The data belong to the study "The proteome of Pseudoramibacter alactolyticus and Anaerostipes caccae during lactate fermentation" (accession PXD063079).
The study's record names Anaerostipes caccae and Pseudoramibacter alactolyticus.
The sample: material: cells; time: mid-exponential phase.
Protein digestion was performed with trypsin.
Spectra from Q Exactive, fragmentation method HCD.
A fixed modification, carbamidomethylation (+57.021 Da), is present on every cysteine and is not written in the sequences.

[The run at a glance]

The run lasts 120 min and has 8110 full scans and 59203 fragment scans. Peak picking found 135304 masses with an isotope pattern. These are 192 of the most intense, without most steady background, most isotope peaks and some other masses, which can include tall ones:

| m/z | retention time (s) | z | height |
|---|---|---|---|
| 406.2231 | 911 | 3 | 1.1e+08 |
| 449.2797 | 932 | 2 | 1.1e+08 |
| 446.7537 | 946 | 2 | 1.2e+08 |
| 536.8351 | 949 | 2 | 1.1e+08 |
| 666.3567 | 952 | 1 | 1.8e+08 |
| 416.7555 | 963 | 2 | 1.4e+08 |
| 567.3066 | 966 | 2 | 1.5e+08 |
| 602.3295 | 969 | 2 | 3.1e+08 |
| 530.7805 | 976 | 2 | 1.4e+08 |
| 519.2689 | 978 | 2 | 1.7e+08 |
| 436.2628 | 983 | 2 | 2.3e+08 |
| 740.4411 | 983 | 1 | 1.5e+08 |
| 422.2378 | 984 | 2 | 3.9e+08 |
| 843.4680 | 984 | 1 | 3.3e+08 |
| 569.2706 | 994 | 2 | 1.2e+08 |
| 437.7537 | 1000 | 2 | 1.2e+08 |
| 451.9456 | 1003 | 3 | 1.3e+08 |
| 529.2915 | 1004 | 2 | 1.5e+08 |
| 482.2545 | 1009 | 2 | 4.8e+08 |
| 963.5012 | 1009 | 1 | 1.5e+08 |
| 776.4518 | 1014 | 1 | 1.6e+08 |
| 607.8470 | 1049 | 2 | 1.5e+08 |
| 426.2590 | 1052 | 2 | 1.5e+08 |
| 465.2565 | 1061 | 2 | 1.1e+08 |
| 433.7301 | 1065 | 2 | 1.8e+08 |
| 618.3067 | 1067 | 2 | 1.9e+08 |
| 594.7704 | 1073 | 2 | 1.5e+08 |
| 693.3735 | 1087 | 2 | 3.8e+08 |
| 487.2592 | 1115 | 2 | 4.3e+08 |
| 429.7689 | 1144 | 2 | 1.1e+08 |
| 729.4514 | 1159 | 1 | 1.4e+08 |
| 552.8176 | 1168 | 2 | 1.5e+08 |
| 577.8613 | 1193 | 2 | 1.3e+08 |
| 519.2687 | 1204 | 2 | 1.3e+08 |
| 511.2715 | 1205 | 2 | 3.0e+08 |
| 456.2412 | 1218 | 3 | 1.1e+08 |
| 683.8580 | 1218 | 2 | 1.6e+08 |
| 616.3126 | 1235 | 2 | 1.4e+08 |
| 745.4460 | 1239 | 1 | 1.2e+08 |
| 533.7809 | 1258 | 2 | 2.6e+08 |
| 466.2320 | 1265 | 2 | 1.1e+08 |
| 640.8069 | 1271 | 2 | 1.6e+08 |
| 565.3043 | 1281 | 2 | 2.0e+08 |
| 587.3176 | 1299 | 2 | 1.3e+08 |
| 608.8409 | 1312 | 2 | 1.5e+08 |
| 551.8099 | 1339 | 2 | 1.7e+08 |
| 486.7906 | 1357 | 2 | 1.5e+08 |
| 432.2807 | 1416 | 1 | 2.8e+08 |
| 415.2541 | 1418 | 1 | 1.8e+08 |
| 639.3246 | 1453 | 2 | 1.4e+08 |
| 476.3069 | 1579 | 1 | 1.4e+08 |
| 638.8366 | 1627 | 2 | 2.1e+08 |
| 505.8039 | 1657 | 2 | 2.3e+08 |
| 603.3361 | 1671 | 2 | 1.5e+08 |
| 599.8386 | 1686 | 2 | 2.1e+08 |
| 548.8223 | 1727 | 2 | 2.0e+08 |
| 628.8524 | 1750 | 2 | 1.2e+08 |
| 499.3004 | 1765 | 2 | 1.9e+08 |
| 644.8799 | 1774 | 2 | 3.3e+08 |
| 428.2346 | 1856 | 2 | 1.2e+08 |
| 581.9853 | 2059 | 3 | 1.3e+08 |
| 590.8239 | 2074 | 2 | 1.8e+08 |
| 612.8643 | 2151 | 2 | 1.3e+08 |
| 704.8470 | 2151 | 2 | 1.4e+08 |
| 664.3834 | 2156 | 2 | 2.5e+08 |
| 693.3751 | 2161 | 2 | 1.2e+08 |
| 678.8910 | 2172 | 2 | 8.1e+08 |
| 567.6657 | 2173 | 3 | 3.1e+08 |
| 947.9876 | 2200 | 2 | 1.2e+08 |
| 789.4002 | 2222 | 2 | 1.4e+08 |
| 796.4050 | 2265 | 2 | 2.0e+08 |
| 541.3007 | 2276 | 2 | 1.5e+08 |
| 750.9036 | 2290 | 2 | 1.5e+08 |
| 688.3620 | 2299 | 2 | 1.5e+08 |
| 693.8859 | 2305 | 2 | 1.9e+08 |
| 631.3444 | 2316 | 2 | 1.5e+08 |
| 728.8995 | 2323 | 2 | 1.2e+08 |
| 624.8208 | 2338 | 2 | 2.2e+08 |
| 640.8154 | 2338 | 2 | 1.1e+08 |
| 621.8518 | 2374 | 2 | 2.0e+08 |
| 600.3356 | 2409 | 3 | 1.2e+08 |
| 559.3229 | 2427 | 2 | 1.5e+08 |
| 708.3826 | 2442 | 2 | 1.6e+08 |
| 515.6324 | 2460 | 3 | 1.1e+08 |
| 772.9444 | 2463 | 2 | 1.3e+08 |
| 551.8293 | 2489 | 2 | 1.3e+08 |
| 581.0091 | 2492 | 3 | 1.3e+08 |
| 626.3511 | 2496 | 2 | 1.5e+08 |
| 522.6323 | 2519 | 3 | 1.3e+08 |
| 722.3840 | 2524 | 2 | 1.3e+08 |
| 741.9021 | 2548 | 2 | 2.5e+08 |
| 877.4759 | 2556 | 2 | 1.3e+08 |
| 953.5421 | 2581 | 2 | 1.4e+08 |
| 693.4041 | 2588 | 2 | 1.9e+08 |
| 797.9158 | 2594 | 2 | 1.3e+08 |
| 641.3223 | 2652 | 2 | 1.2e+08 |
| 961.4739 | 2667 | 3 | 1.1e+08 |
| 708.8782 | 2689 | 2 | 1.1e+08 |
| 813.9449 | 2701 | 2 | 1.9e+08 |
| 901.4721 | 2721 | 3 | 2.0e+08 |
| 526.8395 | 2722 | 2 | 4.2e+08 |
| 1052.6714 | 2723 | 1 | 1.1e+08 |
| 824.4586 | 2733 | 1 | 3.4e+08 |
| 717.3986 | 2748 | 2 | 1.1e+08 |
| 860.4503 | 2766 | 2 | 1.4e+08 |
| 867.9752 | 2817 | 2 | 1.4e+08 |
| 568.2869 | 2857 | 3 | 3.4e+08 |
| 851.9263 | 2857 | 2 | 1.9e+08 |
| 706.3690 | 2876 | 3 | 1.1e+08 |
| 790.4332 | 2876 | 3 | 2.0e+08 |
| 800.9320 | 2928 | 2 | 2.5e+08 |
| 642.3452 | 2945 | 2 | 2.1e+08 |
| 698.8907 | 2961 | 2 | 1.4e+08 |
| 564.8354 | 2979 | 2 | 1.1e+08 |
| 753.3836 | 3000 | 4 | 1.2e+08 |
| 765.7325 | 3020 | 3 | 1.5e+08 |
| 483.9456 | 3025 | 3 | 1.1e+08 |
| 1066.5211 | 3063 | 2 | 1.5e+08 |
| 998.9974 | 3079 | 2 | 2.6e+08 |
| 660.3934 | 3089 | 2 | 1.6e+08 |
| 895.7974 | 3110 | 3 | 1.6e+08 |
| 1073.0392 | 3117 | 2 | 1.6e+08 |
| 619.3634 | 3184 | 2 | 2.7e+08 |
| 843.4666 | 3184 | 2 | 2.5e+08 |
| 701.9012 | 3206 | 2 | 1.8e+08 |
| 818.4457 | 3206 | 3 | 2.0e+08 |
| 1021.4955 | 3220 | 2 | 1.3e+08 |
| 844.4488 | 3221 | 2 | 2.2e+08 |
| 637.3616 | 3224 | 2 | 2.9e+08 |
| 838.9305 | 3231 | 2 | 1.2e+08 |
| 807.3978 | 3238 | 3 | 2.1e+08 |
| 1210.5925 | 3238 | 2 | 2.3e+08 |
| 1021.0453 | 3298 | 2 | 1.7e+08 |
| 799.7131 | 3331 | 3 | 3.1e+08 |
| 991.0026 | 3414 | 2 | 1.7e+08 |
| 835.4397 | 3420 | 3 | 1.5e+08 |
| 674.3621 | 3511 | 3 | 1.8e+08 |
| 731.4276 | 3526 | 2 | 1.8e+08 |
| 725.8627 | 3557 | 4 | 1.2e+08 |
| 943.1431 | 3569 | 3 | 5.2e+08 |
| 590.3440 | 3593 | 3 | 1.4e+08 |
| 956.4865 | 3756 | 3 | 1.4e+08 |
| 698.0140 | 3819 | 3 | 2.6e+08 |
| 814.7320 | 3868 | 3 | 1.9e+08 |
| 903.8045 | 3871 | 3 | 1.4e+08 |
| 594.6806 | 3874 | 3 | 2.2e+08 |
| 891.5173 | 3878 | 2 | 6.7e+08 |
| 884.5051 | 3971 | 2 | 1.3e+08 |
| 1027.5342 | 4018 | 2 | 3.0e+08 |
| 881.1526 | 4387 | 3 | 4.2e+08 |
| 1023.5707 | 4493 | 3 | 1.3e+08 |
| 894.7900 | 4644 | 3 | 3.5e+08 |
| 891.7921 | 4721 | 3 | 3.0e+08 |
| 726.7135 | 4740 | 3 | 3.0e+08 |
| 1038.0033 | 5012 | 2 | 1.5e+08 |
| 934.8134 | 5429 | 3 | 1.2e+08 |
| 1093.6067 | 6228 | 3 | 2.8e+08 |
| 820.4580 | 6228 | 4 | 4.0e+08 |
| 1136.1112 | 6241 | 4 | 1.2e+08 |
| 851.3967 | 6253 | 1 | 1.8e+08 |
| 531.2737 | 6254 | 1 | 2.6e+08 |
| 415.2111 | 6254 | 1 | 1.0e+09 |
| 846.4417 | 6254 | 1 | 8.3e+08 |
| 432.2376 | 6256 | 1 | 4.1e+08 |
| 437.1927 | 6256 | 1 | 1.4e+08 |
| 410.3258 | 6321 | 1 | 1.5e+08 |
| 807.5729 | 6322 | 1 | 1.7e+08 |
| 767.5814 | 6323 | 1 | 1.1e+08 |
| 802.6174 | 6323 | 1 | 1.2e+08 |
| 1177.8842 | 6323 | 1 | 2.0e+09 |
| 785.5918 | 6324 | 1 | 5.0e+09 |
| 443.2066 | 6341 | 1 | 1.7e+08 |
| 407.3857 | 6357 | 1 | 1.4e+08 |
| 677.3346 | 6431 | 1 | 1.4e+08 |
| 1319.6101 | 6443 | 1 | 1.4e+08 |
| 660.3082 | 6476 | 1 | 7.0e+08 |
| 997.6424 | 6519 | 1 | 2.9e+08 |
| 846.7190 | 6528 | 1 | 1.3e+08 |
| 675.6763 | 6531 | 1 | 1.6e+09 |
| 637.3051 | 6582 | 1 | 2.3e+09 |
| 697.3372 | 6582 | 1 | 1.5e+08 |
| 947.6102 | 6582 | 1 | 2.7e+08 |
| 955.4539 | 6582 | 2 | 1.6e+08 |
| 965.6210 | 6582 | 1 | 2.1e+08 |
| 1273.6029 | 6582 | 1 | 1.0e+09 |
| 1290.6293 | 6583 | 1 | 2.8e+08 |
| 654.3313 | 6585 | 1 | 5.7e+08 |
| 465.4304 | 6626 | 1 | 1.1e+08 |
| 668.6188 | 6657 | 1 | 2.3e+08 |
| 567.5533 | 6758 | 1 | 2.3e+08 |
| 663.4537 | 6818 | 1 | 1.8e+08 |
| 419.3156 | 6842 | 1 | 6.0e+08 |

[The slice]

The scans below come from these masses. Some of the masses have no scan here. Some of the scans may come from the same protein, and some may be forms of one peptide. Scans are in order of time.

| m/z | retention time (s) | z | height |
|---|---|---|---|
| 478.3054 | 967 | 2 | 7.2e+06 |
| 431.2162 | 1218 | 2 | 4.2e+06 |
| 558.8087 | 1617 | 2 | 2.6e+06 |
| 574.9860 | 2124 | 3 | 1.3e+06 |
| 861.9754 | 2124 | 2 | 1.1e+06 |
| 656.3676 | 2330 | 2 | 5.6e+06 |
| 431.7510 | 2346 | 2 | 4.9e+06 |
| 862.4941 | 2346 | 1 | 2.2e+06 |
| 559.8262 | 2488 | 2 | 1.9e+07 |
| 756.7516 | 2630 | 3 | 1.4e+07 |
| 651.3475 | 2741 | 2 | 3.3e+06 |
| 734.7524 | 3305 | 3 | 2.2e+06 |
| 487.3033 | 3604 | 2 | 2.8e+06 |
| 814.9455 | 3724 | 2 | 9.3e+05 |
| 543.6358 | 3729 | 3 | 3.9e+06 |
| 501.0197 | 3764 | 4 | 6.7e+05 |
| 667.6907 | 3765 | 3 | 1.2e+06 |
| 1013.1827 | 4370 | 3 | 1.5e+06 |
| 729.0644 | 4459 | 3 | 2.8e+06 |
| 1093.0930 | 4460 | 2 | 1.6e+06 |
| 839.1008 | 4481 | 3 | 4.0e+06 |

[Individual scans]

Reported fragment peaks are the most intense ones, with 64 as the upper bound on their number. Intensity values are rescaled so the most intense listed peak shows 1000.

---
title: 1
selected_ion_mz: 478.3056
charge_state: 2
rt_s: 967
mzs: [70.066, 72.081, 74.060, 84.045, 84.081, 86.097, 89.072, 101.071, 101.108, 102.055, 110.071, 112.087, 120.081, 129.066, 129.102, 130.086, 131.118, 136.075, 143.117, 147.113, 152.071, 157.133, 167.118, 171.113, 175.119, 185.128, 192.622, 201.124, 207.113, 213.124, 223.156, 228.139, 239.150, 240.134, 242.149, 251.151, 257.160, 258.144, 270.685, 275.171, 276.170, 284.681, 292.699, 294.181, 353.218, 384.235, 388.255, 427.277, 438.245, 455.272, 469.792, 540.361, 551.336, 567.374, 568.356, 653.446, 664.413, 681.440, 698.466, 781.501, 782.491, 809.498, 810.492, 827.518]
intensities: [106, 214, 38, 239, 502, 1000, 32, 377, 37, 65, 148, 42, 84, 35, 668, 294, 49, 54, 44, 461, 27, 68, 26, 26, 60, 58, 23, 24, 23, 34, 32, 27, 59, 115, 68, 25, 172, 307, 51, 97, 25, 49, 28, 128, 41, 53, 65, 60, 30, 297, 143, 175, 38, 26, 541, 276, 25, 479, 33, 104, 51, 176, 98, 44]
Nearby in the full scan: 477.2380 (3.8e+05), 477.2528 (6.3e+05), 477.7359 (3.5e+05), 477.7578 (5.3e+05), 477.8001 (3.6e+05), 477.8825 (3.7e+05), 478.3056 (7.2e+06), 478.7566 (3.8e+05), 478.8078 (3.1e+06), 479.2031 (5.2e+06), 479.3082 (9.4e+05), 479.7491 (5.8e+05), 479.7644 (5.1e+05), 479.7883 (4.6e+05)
Proposed peptide: RVQAILQK - 0.85
Source protein: ATP synthase subunit beta (atpD, E6MDW3)
Marked peaks:
147.113 y1 +K
275.171 y2 +Q
388.255 y3 +L
384.235 b3 +RVQ
455.272 b4 +A
228.139 b4++
568.356 b5 +I
284.681 b5++
681.440 b6 +L
809.498 b7 +Q
129.102 y1-H2O
130.086 y1-NH3
257.160 y2-H2O
258.144 y2-NH3
239.150 b2-NH3
438.245 b4-NH3
276.170 b5-NH3++
664.413 b6-NH3
427.277 a4
540.361 a5
653.446 a6
781.501 a7
469.792 precursor-NH3++
157.133 internal AI-CO
185.128 internal AI
242.149 internal LQ
72.081 imm V
84.045 imm Q-NH3
84.081 imm K-NH3
86.097 imm L/I
101.071 imm Q
101.108 imm K
112.087 imm R-NH3

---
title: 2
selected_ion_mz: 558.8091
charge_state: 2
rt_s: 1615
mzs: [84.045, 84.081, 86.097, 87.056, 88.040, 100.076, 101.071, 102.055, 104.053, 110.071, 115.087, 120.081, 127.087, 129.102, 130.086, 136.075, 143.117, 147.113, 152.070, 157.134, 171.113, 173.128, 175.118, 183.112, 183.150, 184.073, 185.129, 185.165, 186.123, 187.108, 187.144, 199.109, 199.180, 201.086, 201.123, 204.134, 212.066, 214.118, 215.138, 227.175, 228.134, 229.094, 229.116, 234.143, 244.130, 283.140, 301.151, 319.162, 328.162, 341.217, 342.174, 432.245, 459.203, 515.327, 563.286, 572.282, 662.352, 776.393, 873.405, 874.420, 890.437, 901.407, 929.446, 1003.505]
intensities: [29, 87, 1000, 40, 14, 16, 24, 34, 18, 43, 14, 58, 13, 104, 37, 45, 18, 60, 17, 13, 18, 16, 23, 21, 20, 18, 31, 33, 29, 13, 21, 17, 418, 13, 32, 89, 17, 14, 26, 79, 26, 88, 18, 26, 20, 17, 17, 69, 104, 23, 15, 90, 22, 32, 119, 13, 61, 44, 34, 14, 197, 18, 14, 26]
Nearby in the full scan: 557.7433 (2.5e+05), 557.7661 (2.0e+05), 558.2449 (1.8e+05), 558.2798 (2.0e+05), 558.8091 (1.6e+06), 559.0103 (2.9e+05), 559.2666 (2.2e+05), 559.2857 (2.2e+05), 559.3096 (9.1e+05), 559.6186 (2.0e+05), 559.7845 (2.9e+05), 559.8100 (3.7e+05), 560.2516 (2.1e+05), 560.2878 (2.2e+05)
Proposed peptide: LINNVMLDGK - 0.99
Source protein: Small ribosomal subunit protein uS7 (rpsG, E6MHN6)
Marked peaks:
147.113 y1 +K
204.134 y2 +G
319.162 y3 +D
432.245 y4 +L
563.286 y5 +M
662.352 y6 +V
776.393 y7 +N
890.437 y8 +N
227.175 b2 +LI
341.217 b3 +N
129.102 y1-H2O
130.086 y1-NH3
186.123 y2-H2O
187.108 y2-NH3
301.151 y3-H2O
873.405 y8-NH3
199.180 a2
201.123 internal LD-CO
214.118 internal NV
228.134 internal IN
229.094 internal NN
229.116 internal LD
328.162 internal NNV
342.174 internal INN
459.203 internal NNVM
84.081 imm K-NH3
86.097 imm L/I
87.056 imm N
88.040 imm D
104.053 imm M

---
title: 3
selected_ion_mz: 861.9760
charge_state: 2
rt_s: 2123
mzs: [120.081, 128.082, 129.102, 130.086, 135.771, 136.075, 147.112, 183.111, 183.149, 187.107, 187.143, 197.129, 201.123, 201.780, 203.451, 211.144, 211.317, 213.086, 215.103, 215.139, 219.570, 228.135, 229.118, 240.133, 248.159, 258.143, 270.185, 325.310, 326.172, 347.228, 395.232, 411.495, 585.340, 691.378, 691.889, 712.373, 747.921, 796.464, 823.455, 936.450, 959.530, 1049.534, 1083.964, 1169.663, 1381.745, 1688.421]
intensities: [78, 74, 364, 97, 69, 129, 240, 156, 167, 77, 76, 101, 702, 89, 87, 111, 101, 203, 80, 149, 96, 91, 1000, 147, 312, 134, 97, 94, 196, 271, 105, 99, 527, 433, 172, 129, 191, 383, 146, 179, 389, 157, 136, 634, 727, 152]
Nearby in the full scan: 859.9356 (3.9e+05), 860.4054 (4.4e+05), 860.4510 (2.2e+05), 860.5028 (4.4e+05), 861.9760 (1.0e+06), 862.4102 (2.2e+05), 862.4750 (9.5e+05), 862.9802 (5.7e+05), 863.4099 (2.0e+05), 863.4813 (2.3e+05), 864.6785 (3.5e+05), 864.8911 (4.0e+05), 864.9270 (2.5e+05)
Proposed peptide: EVLPDPIYHNVVVTK - 0.99
Source protein: Small ribosomal subunit protein uS7 (rpsG, E6MHN6)
Marked peaks:
147.112 y1 +K
248.159 y2 +T
347.228 y3 +V
796.464 y7
959.530 y8 +Y
1169.663 y10 +PI
585.340 y10++
1381.745 y12 +PD
691.378 y12++
747.921 y13++ +L
229.118 b2 +EV
129.102 y1-H2O
130.086 y1-NH3
201.123 a2
183.149 internal LP-CO
211.144 internal LP
213.086 internal PD
326.172 internal LPD
136.075 imm Y

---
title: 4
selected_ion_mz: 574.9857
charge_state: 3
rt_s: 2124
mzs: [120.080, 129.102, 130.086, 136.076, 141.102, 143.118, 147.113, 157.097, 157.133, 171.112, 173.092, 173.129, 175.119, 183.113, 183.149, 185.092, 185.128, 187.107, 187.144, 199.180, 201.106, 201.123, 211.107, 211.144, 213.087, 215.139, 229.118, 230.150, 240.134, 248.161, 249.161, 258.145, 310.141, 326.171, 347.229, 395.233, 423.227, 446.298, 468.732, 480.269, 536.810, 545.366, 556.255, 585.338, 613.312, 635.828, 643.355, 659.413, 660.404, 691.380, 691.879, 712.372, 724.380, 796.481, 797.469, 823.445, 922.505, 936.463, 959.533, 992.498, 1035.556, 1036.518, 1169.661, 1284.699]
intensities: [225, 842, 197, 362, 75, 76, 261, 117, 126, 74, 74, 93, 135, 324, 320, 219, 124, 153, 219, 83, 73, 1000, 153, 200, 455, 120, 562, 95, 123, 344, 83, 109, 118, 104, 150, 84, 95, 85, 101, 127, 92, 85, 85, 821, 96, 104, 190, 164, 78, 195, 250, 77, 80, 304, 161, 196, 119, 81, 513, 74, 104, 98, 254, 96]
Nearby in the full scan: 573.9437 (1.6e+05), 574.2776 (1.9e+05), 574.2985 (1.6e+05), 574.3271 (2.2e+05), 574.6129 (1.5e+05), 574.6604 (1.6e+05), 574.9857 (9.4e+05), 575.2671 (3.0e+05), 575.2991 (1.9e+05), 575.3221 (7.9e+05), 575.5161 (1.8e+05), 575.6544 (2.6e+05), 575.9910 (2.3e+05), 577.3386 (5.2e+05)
The same neutral mass as scan 3, at another charge and at about the same time. Shared peaks include that scan's b2, y1, y2, y3, y8, y10, y10++ and y12++.
Proposed peptide: EVLPDPIYHNVVVTK - 0.99
Source protein: Small ribosomal subunit protein uS7 (rpsG, E6MHN6)
Marked peaks:
147.113 y1 +K
248.161 y2 +T
347.229 y3 +V
446.298 y4 +V
545.366 y5 +V
659.413 y6 +N
959.533 y8 +YH
480.269 y8++
536.810 y9++ +I
1169.661 y10 +P
585.338 y10++
1284.699 y11 +D
691.380 y12++ +P
229.118 b2 +EV
129.102 y1-H2O
130.086 y1-NH3
230.150 y2-H2O
215.139 y4-NH3++
211.107 b2-H2O
201.123 a2
183.149 internal LP-CO
185.092 internal PD-CO
211.144 internal LP
213.087 internal PD
310.141 internal PDP
326.171 internal LPD
423.227 internal LPDP
724.380 internal PIYHNV
136.076 imm Y
691.879 y12++ isotope

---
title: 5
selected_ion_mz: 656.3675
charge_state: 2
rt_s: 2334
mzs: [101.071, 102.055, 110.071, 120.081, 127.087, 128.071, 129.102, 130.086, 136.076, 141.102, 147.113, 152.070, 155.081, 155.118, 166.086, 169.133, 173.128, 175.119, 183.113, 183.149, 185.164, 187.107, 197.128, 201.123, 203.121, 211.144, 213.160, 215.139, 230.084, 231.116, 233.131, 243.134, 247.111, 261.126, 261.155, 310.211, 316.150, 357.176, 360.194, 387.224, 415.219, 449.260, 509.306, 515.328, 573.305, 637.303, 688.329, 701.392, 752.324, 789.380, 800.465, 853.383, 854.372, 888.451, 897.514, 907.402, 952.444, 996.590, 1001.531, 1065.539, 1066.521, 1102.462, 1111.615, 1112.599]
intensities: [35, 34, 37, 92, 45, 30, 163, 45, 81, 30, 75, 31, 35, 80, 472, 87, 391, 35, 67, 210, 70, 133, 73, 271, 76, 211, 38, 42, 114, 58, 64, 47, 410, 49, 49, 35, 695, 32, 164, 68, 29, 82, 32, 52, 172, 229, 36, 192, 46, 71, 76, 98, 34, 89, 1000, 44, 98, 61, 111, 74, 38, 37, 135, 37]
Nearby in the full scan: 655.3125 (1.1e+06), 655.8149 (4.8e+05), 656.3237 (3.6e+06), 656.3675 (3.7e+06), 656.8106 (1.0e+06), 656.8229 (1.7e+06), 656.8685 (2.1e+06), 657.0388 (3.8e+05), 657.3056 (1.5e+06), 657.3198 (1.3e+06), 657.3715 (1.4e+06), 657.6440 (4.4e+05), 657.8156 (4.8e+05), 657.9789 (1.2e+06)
Proposed peptide: SIDVPVGEAVLGR - 0.99
Source protein: ATP synthase subunit beta (atpD, E6MDW3)
Marked peaks:
175.119 y1 +R
515.328 y5
701.392 y7 +GE
800.465 y8 +V
897.514 y9 +P
449.260 y9++
996.590 y10 +V
1111.615 y11 +D
201.123 b2 +SI
316.150 b3 +D
415.219 b4 +V
183.113 b2-H2O
173.128 a2
387.224 a4
169.133 internal VP-CO
185.164 internal VL-CO
197.128 internal VP
213.160 internal VL
357.176 internal VGEA
102.055 imm E

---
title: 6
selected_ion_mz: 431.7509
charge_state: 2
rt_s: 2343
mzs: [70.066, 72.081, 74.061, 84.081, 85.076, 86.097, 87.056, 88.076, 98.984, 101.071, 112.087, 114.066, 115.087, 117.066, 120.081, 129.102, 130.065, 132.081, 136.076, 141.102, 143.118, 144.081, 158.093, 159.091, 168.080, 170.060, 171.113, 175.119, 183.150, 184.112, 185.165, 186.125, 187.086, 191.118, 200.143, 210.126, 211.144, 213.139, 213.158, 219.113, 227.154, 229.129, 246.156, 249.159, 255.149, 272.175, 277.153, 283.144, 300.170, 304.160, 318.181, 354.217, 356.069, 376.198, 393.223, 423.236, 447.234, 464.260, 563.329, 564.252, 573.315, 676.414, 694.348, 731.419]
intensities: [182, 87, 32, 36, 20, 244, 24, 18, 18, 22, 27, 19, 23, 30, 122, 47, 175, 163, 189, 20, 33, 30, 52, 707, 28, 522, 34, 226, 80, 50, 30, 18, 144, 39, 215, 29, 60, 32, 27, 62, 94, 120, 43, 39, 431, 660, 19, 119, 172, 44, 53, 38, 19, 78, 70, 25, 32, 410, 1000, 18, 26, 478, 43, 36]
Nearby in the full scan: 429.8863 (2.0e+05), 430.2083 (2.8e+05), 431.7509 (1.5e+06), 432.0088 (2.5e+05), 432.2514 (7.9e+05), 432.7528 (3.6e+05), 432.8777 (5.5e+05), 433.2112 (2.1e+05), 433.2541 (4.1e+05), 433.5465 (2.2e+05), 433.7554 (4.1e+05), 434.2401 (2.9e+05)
Proposed peptide: WLVAFAR - 0.99
Source protein: Small ribosomal subunit protein uS7 (rpsG, E6MHN6)
Marked peaks:
175.119 y1 +R
246.156 y2 +A
393.223 y3 +F
464.260 y4 +A
563.329 y5 +V
676.414 y6 +L
300.170 b2 +WL
158.093 y1-NH3
229.129 y2-NH3
376.198 y3-NH3
447.234 y4-NH3
272.175 a2
423.236 precursor-NH3++
143.118 internal VA-CO
171.113 internal VA
185.165 internal LV-CO
191.118 internal AF-CO
213.158 internal LV
219.113 internal AF
318.181 internal VAF
72.081 imm V
86.097 imm L/I
112.087 imm R-NH3
120.081 imm F
159.091 imm W

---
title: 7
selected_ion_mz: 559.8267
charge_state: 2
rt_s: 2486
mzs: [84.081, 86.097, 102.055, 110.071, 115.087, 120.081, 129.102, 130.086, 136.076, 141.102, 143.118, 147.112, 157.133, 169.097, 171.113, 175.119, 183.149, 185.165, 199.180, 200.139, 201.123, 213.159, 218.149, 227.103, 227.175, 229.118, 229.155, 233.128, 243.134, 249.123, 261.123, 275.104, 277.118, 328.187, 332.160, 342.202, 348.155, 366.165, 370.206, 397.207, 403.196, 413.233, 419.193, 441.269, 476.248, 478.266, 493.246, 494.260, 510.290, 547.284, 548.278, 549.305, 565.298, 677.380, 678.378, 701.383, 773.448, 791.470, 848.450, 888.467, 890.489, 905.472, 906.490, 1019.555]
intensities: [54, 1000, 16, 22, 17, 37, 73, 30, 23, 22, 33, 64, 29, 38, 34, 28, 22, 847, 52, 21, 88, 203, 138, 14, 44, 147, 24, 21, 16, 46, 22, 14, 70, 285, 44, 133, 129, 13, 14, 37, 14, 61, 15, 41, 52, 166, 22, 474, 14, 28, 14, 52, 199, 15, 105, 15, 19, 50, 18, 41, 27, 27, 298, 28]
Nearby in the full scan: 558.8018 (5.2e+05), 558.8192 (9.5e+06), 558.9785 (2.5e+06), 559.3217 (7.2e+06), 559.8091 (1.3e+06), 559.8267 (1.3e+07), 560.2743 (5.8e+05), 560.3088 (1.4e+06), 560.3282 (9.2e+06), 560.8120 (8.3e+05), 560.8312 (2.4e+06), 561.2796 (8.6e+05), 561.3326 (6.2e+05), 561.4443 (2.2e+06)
Proposed peptide: VIDLLAP(ox)YAK - 0.55
Source protein: ATP synthase subunit beta (atpD, E6MDW3), if the peptide is right
Marked peaks:
147.112 y1 +K
218.149 y2 +A
494.260 y4 +P(ox)Y
565.298 y5 +A
678.378 y6 +L
791.470 y7 +L
906.490 y8 +D
510.290 y9++ +I
213.159 b2 +VI
328.187 b3 +D
441.269 b4 +L
129.102 y1-H2O
130.086 y1-NH3
200.139 y2-H2O
201.123 y2-NH3
476.248 y4-H2O
185.165 a2
199.180 internal LL-CO
227.175 internal LL
229.118 internal ID
249.123 internal P(ox)Y-CO
277.118 internal P(ox)Y
342.202 internal IDL
348.155 internal AP(ox)Y
419.193 internal AP(ox)YA
84.081 imm K-NH3
86.097 imm L/I
136.076 imm Y

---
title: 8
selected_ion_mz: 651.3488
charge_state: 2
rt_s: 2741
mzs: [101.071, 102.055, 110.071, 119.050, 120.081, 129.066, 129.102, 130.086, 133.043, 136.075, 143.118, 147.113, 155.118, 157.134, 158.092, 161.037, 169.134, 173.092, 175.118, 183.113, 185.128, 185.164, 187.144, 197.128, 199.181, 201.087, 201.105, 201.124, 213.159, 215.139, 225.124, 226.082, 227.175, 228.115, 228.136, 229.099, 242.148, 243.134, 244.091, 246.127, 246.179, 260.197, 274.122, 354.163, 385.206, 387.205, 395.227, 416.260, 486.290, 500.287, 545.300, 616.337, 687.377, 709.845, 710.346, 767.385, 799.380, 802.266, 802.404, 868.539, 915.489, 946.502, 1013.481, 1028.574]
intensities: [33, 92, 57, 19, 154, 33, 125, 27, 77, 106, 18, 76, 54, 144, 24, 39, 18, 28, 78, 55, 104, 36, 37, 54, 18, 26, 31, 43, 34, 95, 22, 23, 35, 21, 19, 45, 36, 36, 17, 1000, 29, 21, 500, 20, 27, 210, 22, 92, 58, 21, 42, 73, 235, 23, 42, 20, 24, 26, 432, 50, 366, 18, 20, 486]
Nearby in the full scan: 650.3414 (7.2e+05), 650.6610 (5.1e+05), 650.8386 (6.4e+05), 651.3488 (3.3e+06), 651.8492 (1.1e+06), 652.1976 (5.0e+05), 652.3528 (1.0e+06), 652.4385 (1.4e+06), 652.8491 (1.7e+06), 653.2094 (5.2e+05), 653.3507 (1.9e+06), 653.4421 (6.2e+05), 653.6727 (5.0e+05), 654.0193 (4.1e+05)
Proposed peptide: CILLDAAEGLAR - 0.99
Source protein: ATP synthase subunit beta (atpD, E6MDW3)
Marked peaks:
175.118 y1 +R
416.260 y4 +GLA
545.300 y5 +E
616.337 y6 +A
687.377 y7 +A
802.404 y8 +D
915.489 y9 +L
1028.574 y10 +L
274.122 b2 +CI
387.205 b3 +L
500.287 b4 +L
158.092 y1-NH3
133.043 a1
246.127 a2
157.134 internal LA-CO
173.092 internal AE-CO
185.128 internal LA
199.181 internal IL-CO
201.087 internal AE
227.175 internal IL
242.148 internal GLA
102.055 imm E

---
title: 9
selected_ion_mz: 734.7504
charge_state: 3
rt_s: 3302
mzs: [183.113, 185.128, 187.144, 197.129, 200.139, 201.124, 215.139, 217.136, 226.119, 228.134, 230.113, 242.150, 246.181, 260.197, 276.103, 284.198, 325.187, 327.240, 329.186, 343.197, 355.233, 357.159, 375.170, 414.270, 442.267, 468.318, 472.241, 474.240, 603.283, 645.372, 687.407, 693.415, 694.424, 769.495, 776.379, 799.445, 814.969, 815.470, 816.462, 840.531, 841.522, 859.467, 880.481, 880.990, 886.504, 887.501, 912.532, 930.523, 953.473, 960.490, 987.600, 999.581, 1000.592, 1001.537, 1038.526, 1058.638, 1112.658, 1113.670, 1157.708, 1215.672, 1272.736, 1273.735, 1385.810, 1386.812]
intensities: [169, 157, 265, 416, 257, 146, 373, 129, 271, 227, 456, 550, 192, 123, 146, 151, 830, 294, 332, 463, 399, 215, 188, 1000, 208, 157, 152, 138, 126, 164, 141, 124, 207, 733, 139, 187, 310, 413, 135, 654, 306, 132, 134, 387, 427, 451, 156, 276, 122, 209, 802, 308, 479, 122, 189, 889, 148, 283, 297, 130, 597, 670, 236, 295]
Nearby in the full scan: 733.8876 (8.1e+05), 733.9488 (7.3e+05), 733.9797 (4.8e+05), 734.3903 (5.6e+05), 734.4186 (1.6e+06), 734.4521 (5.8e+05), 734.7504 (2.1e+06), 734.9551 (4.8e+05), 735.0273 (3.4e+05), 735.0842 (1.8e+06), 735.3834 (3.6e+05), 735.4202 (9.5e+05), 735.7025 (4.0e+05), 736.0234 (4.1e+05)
Proposed peptide: ITQVMGSVIDVAFAGGKLPAVK with an M+1 precursor - 0.99
Source protein: ATP synthase subunit beta (atpD, E6MDW3)
Marked peaks:
246.181 y2 +VK
414.270 y4 +PA
769.495 y8
840.531 y9 +A
987.600 y10 +F
1058.638 y11 +A
1157.708 y12 +V
1272.736 y13 +D
1385.810 y14 +I
693.415 y14++
814.969 y17++ +GSV
880.481 y18++ +M
215.139 b2 +IT
343.197 b3 +Q
442.267 b4 +V
197.129 b2-H2O
325.187 b3-H2O
187.144 a2
200.139 internal QV-CO
228.134 internal QV
230.113 internal TQ
276.103 internal MGS
375.170 internal VMGS
815.470 y17++ isotope
880.990 y18++ isotope
1273.735 y13 isotope
1386.812 y14 isotope

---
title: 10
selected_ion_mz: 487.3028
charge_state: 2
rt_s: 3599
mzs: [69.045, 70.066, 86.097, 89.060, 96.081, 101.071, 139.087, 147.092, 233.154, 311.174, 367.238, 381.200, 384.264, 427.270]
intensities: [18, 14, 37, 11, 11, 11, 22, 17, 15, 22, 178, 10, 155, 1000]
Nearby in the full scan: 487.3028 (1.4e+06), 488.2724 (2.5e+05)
Proposed peptide: no peptide assigned

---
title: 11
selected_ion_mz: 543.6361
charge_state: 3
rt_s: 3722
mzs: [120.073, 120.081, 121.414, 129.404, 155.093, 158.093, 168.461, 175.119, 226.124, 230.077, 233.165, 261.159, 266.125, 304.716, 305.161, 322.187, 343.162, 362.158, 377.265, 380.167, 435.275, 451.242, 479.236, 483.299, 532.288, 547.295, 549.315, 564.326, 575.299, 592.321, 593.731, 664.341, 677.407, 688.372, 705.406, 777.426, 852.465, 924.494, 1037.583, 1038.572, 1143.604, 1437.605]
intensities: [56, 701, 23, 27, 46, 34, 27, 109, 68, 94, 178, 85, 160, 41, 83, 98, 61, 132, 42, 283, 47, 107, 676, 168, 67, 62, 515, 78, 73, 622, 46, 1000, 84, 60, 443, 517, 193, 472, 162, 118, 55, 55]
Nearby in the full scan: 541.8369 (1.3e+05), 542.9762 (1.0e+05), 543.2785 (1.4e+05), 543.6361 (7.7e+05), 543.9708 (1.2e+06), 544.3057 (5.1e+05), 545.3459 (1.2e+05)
Proposed peptide: HQNVLLFIDNIFR - 0.99
Source protein: ATP synthase subunit beta (atpD, E6MDW3)
Marked peaks:
175.119 y1 +R
322.187 y2 +F
435.275 y3 +I
549.315 y4 +N
664.341 y5 +D
777.426 y6 +I
924.494 y7 +F
1037.583 y8 +L
266.125 b2 +HQ
380.167 b3 +N
479.236 b4 +V
592.321 b5 +L
705.406 b6 +L
852.465 b7 +F
158.093 y1-NH3
305.161 y2-NH3
532.288 y4-NH3
362.158 b3-H2O
575.299 b5-NH3
688.372 b6-NH3
451.242 a4
564.326 a5
677.407 a6
230.077 internal DN
233.165 internal LF-CO
261.159 internal LF
343.162 internal IDN
120.081 imm F

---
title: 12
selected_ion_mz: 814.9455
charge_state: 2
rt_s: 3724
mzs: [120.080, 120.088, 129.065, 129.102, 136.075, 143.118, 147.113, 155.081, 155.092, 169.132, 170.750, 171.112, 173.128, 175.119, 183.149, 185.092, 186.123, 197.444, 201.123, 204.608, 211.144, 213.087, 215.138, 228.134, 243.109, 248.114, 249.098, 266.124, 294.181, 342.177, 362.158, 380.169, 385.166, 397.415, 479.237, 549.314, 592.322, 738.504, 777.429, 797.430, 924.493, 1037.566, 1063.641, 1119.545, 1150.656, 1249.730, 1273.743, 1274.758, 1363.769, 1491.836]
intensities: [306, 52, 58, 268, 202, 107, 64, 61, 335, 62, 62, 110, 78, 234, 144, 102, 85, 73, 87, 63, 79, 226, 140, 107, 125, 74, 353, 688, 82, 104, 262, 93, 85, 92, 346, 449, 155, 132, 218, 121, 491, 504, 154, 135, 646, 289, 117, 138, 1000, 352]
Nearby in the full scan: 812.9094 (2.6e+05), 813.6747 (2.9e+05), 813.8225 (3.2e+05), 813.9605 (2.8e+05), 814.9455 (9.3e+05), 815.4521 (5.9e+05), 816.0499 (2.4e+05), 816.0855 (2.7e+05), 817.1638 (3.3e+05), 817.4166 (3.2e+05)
The same neutral mass as scan 11, at another charge and at about the same time. The peaks in common include scan 11's b3, b4, b5, y1, y4, y6, y7 and y8.
Proposed peptide: HQNVLLFIDNIFR - 0.90
Source protein: ATP synthase subunit beta (atpD, E6MDW3)
Marked peaks:
175.119 y1 +R
549.314 y4 +NIF
777.429 y6 +ID
924.493 y7 +F
1037.566 y8 +L
1150.656 y9 +L
1249.730 y10 +V
1363.769 y11 +N
1491.836 y12 +Q
266.124 b2 +HQ
380.169 b3 +N
479.237 b4 +V
592.322 b5 +L
248.114 b2-H2O
249.098 b2-NH3
362.158 b3-H2O
228.134 internal NI
243.109 internal QN
342.177 internal QNV
120.080 imm F

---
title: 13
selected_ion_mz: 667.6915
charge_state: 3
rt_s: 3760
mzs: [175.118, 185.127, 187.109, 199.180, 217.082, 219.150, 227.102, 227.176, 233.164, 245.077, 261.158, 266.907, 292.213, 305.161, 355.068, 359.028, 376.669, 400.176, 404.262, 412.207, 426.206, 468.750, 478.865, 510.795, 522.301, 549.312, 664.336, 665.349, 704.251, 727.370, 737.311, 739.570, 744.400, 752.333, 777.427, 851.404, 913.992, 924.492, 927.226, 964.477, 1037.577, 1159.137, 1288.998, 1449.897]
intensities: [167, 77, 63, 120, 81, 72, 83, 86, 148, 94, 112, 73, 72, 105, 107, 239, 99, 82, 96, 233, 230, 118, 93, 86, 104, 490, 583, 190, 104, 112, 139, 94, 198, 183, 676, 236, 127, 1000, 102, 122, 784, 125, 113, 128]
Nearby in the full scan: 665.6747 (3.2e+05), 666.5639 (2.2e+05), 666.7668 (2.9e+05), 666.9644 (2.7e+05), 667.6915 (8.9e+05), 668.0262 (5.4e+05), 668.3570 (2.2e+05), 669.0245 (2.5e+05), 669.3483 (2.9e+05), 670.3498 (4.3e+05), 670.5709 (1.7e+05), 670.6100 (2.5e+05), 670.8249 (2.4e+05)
Relative to scan 11, the neutral mass is about 372.17 Da heavier. Shared peaks include that scan's y1, y4, y5, y6, y7 and y8. Shifted by that mass: that scan's b3 to 752.333 (b6 here), b4 to 851.404 (b7 here), b5 to 964.477 (b8 here).
Proposed peptide: DEKHQNVLLFIDNIFR - 0.99
Source protein: ATP synthase subunit beta (atpD, E6MDW3)
Marked peaks:
175.118 y1 +R
549.312 y4 +NIF
664.336 y5 +D
777.427 y6 +I
924.492 y7 +F
1037.577 y8 +L
245.077 b2 +DE
752.333 b6
376.669 b6++
851.404 b7 +V
426.206 b7++
964.477 b8 +L
913.992 b15++
305.161 y2-NH3
217.082 a2
199.180 internal LL-CO
227.176 internal LL
233.164 internal LF-CO
261.158 internal LF

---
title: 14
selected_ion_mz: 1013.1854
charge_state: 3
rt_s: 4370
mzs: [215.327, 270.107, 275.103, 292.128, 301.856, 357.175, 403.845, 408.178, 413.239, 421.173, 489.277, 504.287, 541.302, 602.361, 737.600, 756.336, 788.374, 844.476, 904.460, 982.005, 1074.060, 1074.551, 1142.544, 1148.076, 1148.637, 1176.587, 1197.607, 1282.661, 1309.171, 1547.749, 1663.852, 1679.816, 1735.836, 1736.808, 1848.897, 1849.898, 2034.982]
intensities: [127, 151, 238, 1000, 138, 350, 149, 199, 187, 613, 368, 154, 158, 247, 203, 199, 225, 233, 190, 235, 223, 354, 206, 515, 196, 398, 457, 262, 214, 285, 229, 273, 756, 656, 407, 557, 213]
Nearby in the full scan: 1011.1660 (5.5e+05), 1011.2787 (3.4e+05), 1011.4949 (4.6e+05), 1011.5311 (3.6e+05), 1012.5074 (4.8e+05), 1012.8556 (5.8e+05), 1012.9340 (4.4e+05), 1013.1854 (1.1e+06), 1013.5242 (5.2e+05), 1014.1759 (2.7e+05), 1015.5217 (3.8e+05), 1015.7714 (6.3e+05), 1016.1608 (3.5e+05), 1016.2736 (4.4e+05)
Proposed peptide: YQELQDIIAILGMEELSDEDKLTVNR with an M+2 precursor - 0.90
Source protein: ATP synthase subunit beta (atpD, E6MDW3)
Marked peaks:
489.277 y4
602.361 y5 +L
1176.587 y10
1547.749 y13 +EEL
1735.836 y15 +GM
1848.897 y16 +L
292.128 b2 +YQ
421.173 b3 +E
1074.551 b9
275.103 b2-NH3
357.175 internal LQD
413.239 internal DIIA
1849.898 y16 isotope

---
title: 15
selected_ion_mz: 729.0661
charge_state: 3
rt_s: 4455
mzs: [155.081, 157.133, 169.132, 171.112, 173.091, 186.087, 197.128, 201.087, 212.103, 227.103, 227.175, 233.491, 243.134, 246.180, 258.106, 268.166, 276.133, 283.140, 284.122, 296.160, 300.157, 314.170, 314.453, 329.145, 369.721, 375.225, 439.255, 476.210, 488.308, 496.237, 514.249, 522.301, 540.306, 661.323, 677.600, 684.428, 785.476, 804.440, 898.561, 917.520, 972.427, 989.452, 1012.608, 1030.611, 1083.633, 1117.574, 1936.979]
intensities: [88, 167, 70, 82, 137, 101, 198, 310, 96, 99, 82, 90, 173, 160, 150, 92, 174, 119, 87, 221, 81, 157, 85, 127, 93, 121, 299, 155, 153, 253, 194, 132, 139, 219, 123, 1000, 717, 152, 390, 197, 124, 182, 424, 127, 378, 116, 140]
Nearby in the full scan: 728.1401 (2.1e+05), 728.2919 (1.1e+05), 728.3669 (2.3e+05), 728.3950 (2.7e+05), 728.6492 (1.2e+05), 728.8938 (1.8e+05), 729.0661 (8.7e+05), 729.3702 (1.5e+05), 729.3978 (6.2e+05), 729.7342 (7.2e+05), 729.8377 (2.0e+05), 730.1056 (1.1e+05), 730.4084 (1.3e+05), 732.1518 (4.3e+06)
Proposed peptide: EALEAFQEALANITPVLEVK - 0.99
Source protein: Small ribosomal subunit protein uS7 (rpsG, E6MHN6)
Marked peaks:
246.180 y2 +VK
375.225 y3 +E
488.308 y4 +L
684.428 y6 +PV
785.476 y7 +T
898.561 y8 +I
1012.608 y9 +N
1083.633 y10 +A
201.087 b2 +EA
314.170 b3 +L
514.249 b5 +EA
661.323 b6 +F
989.452 b9 +QEA
296.160 b3-H2O
496.237 b5-H2O
972.427 b9-NH3
173.091 a2
169.132 internal PV-CO
186.087 internal AN
197.128 internal PV
243.134 internal LE
258.106 internal QE
276.133 internal FQ
329.145 internal QEA
439.255 internal PVLE
476.210 internal EAFQ

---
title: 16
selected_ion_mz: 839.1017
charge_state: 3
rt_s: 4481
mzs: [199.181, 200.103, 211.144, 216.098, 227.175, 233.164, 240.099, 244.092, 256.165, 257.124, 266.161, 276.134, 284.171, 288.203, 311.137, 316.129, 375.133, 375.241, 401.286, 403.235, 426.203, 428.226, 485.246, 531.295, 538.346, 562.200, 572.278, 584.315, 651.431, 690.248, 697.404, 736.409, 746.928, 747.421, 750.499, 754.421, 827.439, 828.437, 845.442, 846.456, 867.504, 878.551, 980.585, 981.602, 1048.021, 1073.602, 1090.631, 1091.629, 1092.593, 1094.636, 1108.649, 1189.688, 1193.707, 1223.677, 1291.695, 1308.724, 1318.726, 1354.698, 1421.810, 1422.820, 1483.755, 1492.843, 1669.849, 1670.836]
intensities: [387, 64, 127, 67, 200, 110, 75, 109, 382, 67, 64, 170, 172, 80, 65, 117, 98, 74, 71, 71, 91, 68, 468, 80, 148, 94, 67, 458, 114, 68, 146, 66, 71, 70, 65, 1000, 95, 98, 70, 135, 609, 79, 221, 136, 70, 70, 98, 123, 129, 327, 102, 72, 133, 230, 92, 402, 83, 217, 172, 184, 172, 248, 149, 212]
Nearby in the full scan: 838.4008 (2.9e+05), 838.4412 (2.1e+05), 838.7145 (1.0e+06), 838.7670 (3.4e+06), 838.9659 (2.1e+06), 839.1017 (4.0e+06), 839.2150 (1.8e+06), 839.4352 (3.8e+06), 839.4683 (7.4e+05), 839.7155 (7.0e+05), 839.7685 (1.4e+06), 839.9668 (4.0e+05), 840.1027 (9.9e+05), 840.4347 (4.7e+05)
Proposed peptide: AALFQQSVWEMDQLLGIVGGSHK with an M+1 precursor - 0.99
Source protein: Glycerol-3-phosphate dehydrogenase (HMP0721_0322, E6ME89)
Marked peaks:
284.171 y2 +HK
428.226 y4 +GS
485.246 y5 +G
584.315 y6 +V
697.404 y7 +I
754.421 y8 +G
867.504 y9 +L
980.585 y10 +L
1108.649 y11 +Q
1223.677 y12 +D
1483.755 y14 +EM
1669.849 y15 +W
256.165 b3 +AAL
403.235 b4 +F
531.295 b5 +Q
845.442 b8 +QSV
266.161 y2-H2O
736.409 y8-H2O
1090.631 y11-H2O
1091.629 y11-NH3
1048.021 y19-NH3++
827.439 b8-H2O
375.241 a4
199.181 internal LL-CO
216.098 internal QS
227.175 internal LL
244.092 internal DQ
257.124 internal QQ
276.134 internal FQ
316.129 internal WE
375.133 internal MDQ
562.200 internal WEMD
828.437 b8-H2O isotope

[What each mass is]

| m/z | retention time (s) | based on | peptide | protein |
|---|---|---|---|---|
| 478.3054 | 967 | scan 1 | RVQAILQK | atpD |
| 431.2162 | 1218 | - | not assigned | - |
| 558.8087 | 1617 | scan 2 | LINNVMLDGK | rpsG |
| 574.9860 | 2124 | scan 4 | EVLPDPIYHNVVVTK | rpsG |
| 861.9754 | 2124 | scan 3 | EVLPDPIYHNVVVTK | rpsG |
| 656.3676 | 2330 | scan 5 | SIDVPVGEAVLGR | atpD |
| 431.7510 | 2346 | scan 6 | WLVAFAR | rpsG |
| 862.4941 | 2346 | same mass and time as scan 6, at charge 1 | WLVAFAR | rpsG |
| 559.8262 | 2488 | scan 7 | VIDLLAP(ox)YAK (uncertain) | atpD, if the peptide is right |
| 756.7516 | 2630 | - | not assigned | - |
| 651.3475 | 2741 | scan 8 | CILLDAAEGLAR | atpD |
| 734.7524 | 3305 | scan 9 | ITQVMGSVIDVAFAGGKLPAVK with an M+1 precursor | atpD |
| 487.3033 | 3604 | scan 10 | not assigned | - |
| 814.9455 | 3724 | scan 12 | HQNVLLFIDNIFR | atpD |
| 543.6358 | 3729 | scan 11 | HQNVLLFIDNIFR | atpD |
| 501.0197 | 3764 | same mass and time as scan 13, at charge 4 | DEKHQNVLLFIDNIFR | atpD |
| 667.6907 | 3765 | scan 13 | DEKHQNVLLFIDNIFR | atpD |
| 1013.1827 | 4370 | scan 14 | YQELQDIIAILGMEELSDEDKLTVNR with an M+2 precursor | atpD |
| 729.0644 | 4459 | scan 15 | EALEAFQEALANITPVLEVK | rpsG |
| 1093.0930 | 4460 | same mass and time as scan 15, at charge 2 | EALEAFQEALANITPVLEVK | rpsG |
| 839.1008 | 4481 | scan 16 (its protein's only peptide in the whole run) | AALFQQSVWEMDQLLGIVGGSHK with an M+1 precursor | Glycerol-3-phosphate dehydrogenase (E6ME89) (rests on one peptide) |

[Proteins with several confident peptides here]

- Scans 1, 5, 8, 9, 11, 12, 13 and 14: 7 peptides of ATP synthase subunit beta (atpD, E6MDW3). These scans cover residues 6-27, 54-65, 75-87, 233-248 and 361-394 of its 469 residues. Scan 7 may belong here too.
- Scans 2, 3, 4, 6 and 15: 4 peptides of Small ribosomal subunit protein uS7 (rpsG, E6MHN6). These scans cover residues 11-35, 57-76 and 103-109 of its 156 residues.